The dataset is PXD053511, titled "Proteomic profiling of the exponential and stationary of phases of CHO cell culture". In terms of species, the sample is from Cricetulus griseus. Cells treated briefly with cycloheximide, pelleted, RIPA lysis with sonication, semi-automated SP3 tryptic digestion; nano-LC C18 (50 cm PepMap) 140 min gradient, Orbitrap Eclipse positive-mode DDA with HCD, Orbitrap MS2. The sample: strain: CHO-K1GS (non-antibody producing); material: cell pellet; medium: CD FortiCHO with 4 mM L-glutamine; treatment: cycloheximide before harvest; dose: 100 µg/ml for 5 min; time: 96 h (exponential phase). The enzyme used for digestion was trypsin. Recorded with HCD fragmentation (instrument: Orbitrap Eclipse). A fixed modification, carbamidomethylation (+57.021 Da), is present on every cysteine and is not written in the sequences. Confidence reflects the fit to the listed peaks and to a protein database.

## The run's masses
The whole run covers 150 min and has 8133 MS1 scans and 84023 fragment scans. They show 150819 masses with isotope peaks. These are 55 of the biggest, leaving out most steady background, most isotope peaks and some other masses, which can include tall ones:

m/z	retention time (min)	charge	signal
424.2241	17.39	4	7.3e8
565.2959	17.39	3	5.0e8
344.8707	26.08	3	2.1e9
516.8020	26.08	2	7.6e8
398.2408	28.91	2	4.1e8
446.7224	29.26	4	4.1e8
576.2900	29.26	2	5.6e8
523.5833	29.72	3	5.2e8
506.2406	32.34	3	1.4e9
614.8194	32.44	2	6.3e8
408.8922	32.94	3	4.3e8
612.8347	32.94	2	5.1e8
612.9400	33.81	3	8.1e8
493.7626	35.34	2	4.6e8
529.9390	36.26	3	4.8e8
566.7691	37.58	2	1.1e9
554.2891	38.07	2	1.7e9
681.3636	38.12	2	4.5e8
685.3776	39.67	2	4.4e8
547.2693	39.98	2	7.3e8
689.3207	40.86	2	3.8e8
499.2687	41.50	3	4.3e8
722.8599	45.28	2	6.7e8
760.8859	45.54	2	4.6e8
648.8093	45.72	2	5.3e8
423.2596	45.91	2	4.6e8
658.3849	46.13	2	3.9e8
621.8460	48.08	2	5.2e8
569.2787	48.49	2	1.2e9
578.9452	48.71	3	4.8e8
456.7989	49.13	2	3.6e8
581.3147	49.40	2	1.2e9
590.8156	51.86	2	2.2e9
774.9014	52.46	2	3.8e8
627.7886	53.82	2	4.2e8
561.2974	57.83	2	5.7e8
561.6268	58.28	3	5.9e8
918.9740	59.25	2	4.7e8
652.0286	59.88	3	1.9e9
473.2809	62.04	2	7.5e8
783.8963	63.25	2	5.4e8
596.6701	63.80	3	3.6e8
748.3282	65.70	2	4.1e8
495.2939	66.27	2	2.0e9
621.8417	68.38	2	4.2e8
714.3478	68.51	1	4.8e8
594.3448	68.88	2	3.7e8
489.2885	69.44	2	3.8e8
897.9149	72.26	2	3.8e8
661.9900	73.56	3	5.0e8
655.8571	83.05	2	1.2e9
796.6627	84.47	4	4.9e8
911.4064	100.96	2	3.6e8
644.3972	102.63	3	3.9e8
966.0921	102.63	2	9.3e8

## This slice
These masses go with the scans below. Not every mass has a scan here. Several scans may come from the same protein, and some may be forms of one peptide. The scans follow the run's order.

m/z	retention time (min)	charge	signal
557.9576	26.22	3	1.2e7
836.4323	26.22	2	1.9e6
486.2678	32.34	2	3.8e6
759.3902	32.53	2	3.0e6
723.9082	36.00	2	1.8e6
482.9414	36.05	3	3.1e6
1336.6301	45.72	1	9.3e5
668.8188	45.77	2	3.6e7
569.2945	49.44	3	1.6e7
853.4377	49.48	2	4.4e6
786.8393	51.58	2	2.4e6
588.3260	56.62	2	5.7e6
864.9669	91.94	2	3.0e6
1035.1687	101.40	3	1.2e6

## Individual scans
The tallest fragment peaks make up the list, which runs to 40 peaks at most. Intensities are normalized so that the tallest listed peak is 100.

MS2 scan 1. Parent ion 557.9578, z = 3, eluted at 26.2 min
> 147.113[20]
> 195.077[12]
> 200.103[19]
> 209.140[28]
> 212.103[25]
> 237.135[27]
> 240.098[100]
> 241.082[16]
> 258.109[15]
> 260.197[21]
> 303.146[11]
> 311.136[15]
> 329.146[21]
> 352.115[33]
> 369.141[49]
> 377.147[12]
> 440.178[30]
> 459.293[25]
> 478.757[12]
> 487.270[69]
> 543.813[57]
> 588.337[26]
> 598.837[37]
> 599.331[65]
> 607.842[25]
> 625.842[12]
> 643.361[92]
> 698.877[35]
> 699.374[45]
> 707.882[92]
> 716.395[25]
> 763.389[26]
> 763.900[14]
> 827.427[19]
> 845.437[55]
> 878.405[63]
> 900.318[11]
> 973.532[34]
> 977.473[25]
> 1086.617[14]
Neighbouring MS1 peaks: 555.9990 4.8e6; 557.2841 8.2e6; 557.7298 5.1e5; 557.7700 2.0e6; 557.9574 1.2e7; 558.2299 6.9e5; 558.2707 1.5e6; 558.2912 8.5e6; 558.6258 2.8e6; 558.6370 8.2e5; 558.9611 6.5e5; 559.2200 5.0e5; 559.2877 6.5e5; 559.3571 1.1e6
ID: EQEAQIKEQEAQIK (confidence 99%)
Source protein: Bone marrow stromal antigen 2 (Bst2, Q6WRU0)
Peak annotations:
- y1+, 147.113
- int(AQ), 200.103
- b2-H2O+, 240.098
- b2-NH3+, 241.082
- b2+, 258.109
- y2+, 260.197
- int(QEA-H2O), 311.136
- int(QEA), 329.146
- b3-H2O+, 369.141
- b4-H2O+, 440.178
- y4+, 459.293
- y8-NH3++, 478.757
- y8++, 487.270
- y9++, 543.813
- y5+, 588.337
- y10-H2O++, 598.837
- y10-NH3++, 599.331
- y10++, 607.842
- y11++, 643.361
- y12-H2O++, 698.877
- y6-NH3+, 699.374
- y12++, 707.882
- y6+, 716.395
- b7+, 827.427
- y7+, 845.437
- y8+, 973.532
- y9+, 1086.617

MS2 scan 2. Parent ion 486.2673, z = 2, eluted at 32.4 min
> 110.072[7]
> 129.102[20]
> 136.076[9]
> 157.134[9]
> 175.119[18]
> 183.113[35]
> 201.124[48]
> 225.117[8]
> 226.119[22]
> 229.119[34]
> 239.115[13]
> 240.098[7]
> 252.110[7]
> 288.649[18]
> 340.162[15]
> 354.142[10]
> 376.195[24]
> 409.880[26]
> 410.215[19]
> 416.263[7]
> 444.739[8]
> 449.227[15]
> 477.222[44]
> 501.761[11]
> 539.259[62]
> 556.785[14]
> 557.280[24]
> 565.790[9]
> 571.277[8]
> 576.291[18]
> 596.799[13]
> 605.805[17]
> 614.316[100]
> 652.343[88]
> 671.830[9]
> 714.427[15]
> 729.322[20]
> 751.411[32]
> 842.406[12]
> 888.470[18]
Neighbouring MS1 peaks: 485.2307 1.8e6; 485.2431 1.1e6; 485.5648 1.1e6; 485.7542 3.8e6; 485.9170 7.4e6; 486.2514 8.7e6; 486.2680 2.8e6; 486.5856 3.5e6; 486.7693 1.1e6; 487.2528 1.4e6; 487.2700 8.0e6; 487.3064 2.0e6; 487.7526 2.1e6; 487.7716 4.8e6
ID: EQNLAQLR (confidence 60%)
Source protein: Medium-chain acyl-CoA ligase ACSF2, mitochondrial (Acsf2, G3HBE7), if the peptide is right
Peak annotations:
- y1+, 175.119
- b2-H2O+, 240.098
- b3-H2O+, 354.142
- y3+, 416.263
- y6+, 714.427
Probable co-eluting peptide: LDPQNHVLYSNR (3+, m/z 485.92): b2+ 229.119, y3+ 376.195, y4+ 539.259, y5+ 652.343, y6+ 751.411, y7+ 888.470

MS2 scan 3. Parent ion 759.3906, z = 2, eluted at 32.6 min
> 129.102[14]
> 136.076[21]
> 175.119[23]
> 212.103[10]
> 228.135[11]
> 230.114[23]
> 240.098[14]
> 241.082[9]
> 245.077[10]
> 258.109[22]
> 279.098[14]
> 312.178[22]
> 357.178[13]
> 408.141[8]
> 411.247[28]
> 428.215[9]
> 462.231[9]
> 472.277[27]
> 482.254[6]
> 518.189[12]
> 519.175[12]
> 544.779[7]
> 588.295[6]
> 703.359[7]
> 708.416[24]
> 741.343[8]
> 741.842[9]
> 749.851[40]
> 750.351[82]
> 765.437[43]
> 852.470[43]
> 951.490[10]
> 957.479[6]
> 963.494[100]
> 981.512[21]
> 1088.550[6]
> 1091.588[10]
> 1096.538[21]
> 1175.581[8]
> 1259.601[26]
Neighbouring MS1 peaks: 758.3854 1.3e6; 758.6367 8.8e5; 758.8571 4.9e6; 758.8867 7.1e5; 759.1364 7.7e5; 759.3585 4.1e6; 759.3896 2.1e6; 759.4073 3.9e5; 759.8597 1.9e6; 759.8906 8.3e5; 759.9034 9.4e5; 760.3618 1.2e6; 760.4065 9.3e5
ID: GATLSHYNIVNNSK (confidence 90%)
Source protein: Medium-chain acyl-CoA ligase ACSF2, mitochondrial (Acsf2, G3HBE7)
Peak annotations:
- y1-H2O+, 129.102
- imm. Y, 136.076
- b3-H2O+, 212.103
- b3+, 230.114
- y4+, 462.231
- y9++, 544.779
- y10++, 588.295
- y8+, 951.490
- b9+, 957.479
- y9+, 1088.550
- y10+, 1175.581
Probable co-eluting peptide: QEYDESGPSIVHR (2+, m/z 758.86): y1+ 175.119, b2+ 258.109, y2+ 312.178, y3+ 411.247, y6+ 708.416, y7+ 765.437, y8+ 852.470, y9+ 981.512, y10+ 1096.538, y11+ 1259.601

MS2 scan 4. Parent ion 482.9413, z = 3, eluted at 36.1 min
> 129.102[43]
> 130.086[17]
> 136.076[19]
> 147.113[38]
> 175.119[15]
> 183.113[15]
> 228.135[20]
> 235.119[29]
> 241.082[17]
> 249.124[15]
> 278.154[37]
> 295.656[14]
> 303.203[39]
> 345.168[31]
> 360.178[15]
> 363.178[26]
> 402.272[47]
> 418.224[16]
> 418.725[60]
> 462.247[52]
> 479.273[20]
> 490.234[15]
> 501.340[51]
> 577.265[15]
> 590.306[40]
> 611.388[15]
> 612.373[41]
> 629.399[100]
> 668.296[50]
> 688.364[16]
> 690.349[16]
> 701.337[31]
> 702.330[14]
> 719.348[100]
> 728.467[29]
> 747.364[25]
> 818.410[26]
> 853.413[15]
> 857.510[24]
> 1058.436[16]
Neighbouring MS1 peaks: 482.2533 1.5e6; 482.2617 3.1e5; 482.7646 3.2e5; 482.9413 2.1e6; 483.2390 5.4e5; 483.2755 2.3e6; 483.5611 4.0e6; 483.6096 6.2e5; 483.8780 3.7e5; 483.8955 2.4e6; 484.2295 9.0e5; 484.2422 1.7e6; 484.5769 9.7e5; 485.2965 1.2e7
ID: HPQVQEVQVVGVK (confidence 99%)
Source protein: Medium-chain acyl-CoA ligase ACSF2, mitochondrial (Acsf2, G3HBE7)
Peak annotations:
- y1-H2O+, 129.102
- y1-NH3+, 130.086
- y1+, 147.113
- int(QV), 228.135
- b2+, 235.119
- b5++, 295.656
- y3+, 303.203
- b3-H2O+, 345.168
- b6++, 360.178
- b3+, 363.178
- y4+, 402.272
- b4+, 462.247
- y5+, 501.340
- b5+, 590.306
- y6-NH3+, 612.373
- y6+, 629.399
- b6-H2O+, 701.337
- b6+, 719.348
- y7+, 728.467
- b7+, 818.410
- y8+, 857.510
Probable co-eluting peptide: ICANHYISPDMK (3+, m/z 483.56): y2+ 278.154, y4+ 490.234, y5+ 577.265, y6+ 690.349, y7+ 853.413

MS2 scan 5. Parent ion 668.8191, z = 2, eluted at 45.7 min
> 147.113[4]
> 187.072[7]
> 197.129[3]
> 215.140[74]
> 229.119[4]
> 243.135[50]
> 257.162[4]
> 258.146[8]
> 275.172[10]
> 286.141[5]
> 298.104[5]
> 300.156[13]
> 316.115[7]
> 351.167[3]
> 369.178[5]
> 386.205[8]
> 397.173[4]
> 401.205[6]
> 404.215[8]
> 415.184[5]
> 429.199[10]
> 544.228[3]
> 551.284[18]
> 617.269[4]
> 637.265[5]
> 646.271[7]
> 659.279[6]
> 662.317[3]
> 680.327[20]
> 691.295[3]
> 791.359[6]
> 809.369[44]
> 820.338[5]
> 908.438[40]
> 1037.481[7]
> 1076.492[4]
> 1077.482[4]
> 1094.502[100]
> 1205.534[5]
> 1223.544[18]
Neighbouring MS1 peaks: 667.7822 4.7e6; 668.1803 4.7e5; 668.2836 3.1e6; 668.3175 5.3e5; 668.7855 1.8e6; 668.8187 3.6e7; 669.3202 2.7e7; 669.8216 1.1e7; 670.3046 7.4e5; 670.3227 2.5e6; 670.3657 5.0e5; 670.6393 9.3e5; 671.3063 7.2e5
ID: LEGEVEEFEQK (confidence 99%)
Source protein: Bone marrow stromal antigen 2 (Bst2, Q6WRU0)
Peak annotations:
- y1+, 147.113
- int(EG), 187.072
- a2+, 215.140
- int(EV), 229.119
- b2+, 243.135
- y2-H2O+, 257.162
- y2-NH3+, 258.146
- y2+, 275.172
- int(GEV), 286.141
- int(EGE-H2O), 298.104
- b3+, 300.156
- int(EGE), 316.115
- y3-H2O+, 386.205
- a4+, 401.205
- y3+, 404.215
- int(EGEV), 415.184
- b4+, 429.199
- y4+, 551.284
- y5-H2O+, 662.317
- y5+, 680.327
- y6-H2O+, 791.359
- y6+, 809.369
- y7+, 908.438
- y8+, 1037.481
- y9-H2O+, 1076.492
- y9-NH3+, 1077.482
- y9+, 1094.502
- y10-H2O+, 1205.534
- y10+, 1223.544

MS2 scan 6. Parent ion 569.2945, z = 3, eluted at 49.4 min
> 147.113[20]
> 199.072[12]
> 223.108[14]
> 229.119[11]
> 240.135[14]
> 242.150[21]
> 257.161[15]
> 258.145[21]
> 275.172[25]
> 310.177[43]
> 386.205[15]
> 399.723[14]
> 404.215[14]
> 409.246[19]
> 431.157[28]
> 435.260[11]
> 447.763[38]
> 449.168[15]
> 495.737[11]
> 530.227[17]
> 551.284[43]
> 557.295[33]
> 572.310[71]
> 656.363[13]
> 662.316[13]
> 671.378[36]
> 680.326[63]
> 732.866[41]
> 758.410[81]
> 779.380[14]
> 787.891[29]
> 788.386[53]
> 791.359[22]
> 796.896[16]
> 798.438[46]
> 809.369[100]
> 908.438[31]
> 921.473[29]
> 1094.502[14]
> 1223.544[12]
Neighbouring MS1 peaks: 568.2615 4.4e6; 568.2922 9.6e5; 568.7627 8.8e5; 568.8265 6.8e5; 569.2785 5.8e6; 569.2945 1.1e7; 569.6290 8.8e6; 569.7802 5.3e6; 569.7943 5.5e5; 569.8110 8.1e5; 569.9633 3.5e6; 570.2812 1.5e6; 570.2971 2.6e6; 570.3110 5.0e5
Compared with scan 5, the neutral mass is about 369.24 Da heavier. The peaks in common include that scan's y2+, y3+, y4+, y5+, y6+, y7+, y9+ and y10+. Moved by the same mass: scan 5's b4+ to 798.438 (b7+ here).
ID: IQKLEGEVEEFEQK (confidence 99%)
Source protein: Bone marrow stromal antigen 2 (Bst2, Q6WRU0)
Peak annotations:
- y1+, 147.113
- int(EV), 229.119
- b2+, 242.150
- y2-H2O+, 257.161
- y2-NH3+, 258.145
- y2+, 275.172
- y3-H2O+, 386.205
- b7++, 399.723
- y3+, 404.215
- y4+, 551.284
- y5-H2O+, 662.316
- y5+, 680.326
- y12++, 732.866
- y13-H2O++, 787.891
- y13-NH3++, 788.386
- y6-H2O+, 791.359
- y13++, 796.896
- b7+, 798.438
- y6+, 809.369
- y7+, 908.438
- y9+, 1094.502
- y10+, 1223.544
Probable co-eluting peptide: ESYSVYVYK (2+, m/z 569.28): y2+ 310.177, y3+ 409.246, y4+ 572.310, y5+ 671.378, y6+ 758.410, y7+ 921.473

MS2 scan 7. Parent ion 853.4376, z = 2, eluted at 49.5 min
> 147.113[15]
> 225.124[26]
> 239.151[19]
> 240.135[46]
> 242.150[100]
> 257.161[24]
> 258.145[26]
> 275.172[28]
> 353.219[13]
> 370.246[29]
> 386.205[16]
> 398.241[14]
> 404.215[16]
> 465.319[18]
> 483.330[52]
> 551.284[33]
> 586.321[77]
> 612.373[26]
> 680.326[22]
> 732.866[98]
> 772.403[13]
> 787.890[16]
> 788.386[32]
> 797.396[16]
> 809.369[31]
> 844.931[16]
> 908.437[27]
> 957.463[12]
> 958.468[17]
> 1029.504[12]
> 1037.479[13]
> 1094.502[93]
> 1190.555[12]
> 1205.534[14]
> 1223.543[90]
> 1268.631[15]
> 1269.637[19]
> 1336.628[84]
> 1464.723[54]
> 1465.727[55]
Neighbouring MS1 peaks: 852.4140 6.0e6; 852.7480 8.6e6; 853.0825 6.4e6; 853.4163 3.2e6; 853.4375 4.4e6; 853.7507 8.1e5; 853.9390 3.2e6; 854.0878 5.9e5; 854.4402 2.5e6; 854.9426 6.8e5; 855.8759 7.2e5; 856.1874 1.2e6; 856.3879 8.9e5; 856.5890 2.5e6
Same neutral mass as scan 6, at another charge and at about the same time. The peaks in common include scan 6's y3+, y4+, y5+, y6+, y7+, y9+, y10+ and y12++.
ID: IQKLEGEVEEFEQK (confidence 99%)
Source protein: Bone marrow stromal antigen 2 (Bst2, Q6WRU0)
Peak annotations:
- y1+, 147.113
- b2-NH3+, 225.124
- b2+, 242.150
- y2-H2O+, 257.161
- y2-NH3+, 258.145
- y2+, 275.172
- b3-NH3+, 353.219
- b3+, 370.246
- y3-H2O+, 386.205
- y3+, 404.215
- b4-H2O+, 465.319
- b4+, 483.330
- y4+, 551.284
- b5+, 612.373
- y5+, 680.326
- y12++, 732.866
- y13-H2O++, 787.890
- y13-NH3++, 788.386
- y6+, 809.369
- precursor-NH3++, 844.931
- y7+, 908.437
- y8+, 1037.479
- y9+, 1094.502
- y10-H2O+, 1205.534
- y10+, 1223.543
- y11+, 1336.628
- y12+, 1464.723
- y12+ M+1, 1465.727

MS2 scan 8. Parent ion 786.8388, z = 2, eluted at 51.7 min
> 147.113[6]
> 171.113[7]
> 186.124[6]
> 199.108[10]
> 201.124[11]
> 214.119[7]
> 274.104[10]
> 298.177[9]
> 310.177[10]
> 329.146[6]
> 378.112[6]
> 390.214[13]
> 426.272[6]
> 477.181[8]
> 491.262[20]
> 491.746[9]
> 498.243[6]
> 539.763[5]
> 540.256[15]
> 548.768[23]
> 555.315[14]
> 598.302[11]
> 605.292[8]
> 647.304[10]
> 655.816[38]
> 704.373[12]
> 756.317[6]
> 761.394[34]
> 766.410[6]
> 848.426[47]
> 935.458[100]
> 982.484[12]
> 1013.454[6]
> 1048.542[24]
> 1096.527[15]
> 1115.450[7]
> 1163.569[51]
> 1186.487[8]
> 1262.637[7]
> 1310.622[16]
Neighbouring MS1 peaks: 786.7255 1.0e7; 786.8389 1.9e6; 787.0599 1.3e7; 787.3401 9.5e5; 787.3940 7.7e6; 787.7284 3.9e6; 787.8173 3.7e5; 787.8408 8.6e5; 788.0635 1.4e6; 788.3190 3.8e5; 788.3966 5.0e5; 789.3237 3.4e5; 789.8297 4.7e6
ID: TGDIATMDEQGFCK (confidence 90%)
Source protein: Medium-chain acyl-CoA ligase ACSF2, mitochondrial (Acsf2, G3HBE7)
Peak annotations:
- y1+, 147.113
- b3+, 274.104
- y9+, 1115.450
- y10+, 1186.487
Probable co-eluting peptide: TPVKEPNSENVDISSGGGVTGWK (3+, m/z 786.73): b2+ 199.108, b3+ 298.177, y3+ 390.214, b4+ 426.272, y4+ 491.262, b5+ 555.315, y7+ 704.373, y8+ 761.394, b7+ 766.410, y9+ 848.426, y10+ 935.458, b9+ 982.484, y11+ 1048.542, b10+ 1096.527, y12+ 1163.569, y13+ 1262.637, b12+ 1310.622

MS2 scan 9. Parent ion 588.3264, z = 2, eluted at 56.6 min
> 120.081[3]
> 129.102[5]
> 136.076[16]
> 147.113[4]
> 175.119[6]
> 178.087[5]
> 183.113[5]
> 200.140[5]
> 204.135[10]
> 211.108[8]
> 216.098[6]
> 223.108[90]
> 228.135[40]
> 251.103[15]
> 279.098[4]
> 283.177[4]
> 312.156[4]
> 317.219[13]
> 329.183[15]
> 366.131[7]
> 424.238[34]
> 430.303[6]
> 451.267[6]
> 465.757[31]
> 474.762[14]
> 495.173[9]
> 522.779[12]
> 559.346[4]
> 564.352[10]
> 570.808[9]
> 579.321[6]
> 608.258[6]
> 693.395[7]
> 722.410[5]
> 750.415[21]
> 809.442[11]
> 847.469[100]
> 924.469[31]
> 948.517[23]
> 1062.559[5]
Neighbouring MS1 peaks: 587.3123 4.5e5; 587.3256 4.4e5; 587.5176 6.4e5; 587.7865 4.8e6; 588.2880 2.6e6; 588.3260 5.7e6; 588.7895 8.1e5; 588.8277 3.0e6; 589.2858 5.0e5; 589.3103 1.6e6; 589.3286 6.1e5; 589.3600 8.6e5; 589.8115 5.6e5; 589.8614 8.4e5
ID: LNTPGELYIR (confidence 99%)
Source protein: Medium-chain acyl-CoA ligase ACSF2, mitochondrial (Acsf2, G3HBE7)
Peak annotations:
- imm. Y, 136.076
- y1+, 175.119
- a2+, 200.140
- b2-NH3+, 211.108
- int(NT), 216.098
- b2+, 228.135
- b3-NH3+, 312.156
- b3+, 329.183
- y7++, 424.238
- y3+, 451.267
- y8-H2O++, 465.757
- y8++, 474.762
- y9-H2O++, 522.779
- y4+, 564.352
- precursor-H2O++, 579.321
- y5+, 693.395
- y6+, 750.415
- y7+, 847.469
- y8+, 948.517
- y9+, 1062.559
Probable co-eluting peptide: SYDSYEILGK (2+, m/z 587.79): y1+ 147.113, y2+ 204.135, b2+ 251.103, y3+ 317.219, b3+ 366.131, y4+ 430.303, y5+ 559.346, y6+ 722.410, y7+ 809.442, y8+ 924.469

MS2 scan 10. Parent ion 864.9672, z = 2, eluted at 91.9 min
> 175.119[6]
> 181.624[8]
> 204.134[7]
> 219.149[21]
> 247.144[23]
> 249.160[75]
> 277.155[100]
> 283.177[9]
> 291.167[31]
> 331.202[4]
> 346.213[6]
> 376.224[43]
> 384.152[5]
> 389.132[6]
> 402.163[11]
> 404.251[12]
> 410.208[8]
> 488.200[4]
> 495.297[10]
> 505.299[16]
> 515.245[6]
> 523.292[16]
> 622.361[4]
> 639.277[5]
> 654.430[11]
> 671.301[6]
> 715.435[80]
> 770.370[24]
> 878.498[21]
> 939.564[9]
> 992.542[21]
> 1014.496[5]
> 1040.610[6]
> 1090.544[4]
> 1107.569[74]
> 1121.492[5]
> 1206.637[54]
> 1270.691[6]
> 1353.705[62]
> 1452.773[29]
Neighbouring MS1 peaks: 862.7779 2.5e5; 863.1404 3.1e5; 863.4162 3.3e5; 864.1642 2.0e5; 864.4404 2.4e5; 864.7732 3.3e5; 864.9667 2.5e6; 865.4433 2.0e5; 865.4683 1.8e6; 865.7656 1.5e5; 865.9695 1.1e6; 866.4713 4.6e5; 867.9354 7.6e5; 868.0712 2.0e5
ID: YIVFVDNYPLTISGK (confidence 99%)
Source protein: Medium-chain acyl-CoA ligase ACSF2, mitochondrial (Acsf2, G3HBE7)
Peak annotations:
- y2+, 204.134
- int(VF-CO), 219.149
- int(VF), 247.144
- a2+, 249.160
- b2+, 277.155
- y3+, 291.167
- int(VFV), 346.213
- b3+, 376.224
- y4+, 404.251
- a4+, 495.297
- y5+, 505.299
- b4+, 523.292
- b5+, 622.361
- y7+, 715.435
- y8+, 878.498
- y9+, 992.542
- b8+, 1014.496
- y10-NH3+, 1090.544
- y10+, 1107.569
- y11+, 1206.637
- y12+, 1353.705
- y13+, 1452.773

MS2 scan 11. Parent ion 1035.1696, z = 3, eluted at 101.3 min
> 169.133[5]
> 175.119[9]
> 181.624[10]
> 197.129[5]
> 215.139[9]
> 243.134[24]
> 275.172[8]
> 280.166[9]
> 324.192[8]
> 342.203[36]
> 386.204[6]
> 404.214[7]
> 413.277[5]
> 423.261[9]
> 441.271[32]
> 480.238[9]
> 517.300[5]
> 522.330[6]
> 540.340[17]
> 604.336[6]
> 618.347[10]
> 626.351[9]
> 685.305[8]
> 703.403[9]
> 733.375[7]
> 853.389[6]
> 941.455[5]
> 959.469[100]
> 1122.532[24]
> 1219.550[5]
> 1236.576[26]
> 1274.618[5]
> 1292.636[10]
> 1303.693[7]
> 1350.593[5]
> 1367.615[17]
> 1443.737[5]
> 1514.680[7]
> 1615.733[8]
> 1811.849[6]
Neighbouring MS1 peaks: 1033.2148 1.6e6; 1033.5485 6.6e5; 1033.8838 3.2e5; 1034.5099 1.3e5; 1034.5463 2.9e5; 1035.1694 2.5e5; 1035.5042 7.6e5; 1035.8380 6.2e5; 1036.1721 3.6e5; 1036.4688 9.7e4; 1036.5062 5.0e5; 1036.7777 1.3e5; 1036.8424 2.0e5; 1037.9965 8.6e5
ID: ELVVVYGTTENSPVTFMNYPEDTLEQK (confidence 99%)
Source protein: Medium-chain acyl-CoA ligase ACSF2, mitochondrial (Acsf2, G3HBE7)
Peak annotations:
- int(PV-CO), 169.133
- int(PV), 197.129
- a2+, 215.139
- b2+, 243.134
- y2+, 275.172
- b3-H2O+, 324.192
- b3+, 342.203
- y3-H2O+, 386.204
- y3+, 404.214
- a4+, 413.277
- b4-H2O+, 423.261
- b4+, 441.271
- y8++, 480.238
- y4+, 517.300
- b5-H2O+, 522.330
- b5+, 540.340
- y5+, 618.347
- int(PEDTLE), 685.305
- b6+, 703.403
- y6+, 733.375
- y8-H2O+, 941.455
- y8+, 959.469
- y9+, 1122.532
- y10-NH3+, 1219.550
- y10+, 1236.576
- b12-H2O+, 1274.618
- b12+, 1292.636
- y11-NH3+, 1350.593
- y11+, 1367.615
- y12+, 1514.680
- y13+, 1615.733
- y15+, 1811.849

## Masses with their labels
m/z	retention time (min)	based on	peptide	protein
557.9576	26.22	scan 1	EQEAQIKEQEAQIK	Bst2
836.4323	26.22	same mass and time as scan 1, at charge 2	EQEAQIKEQEAQIK	Bst2
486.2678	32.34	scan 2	EQNLAQLR (uncertain)	Acsf2, if the peptide is right
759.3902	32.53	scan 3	GATLSHYNIVNNSK	Acsf2
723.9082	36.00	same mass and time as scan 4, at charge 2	HPQVQEVQVVGVK	Acsf2
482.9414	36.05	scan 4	HPQVQEVQVVGVK	Acsf2
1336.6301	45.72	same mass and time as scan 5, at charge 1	LEGEVEEFEQK	Bst2
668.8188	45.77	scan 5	LEGEVEEFEQK	Bst2
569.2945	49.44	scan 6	IQKLEGEVEEFEQK	Bst2
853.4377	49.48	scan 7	IQKLEGEVEEFEQK	Bst2
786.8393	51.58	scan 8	TGDIATMDEQGFCK	Acsf2
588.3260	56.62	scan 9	LNTPGELYIR	Acsf2
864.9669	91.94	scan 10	YIVFVDNYPLTISGK	Acsf2
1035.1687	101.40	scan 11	ELVVVYGTTENSPVTFMNYPEDTLEQK	Acsf2

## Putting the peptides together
- Scans 1, 5, 6 and 7: 3 peptides of Bone marrow stromal antigen 2 (Bst2, Q6WRU0). These scans cover residues 119-132 and 152-165 of its 203 residues.
- Scans 3, 4, 8, 9, 10 and 11: 6 peptides of Medium-chain acyl-CoA ligase ACSF2, mitochondrial (Acsf2, G3HBE7). These scans cover residues 272-285, 403-429, 455-464, 491-504, 532-544 and 585-599 of its 615 residues. Scan 2 may belong here too.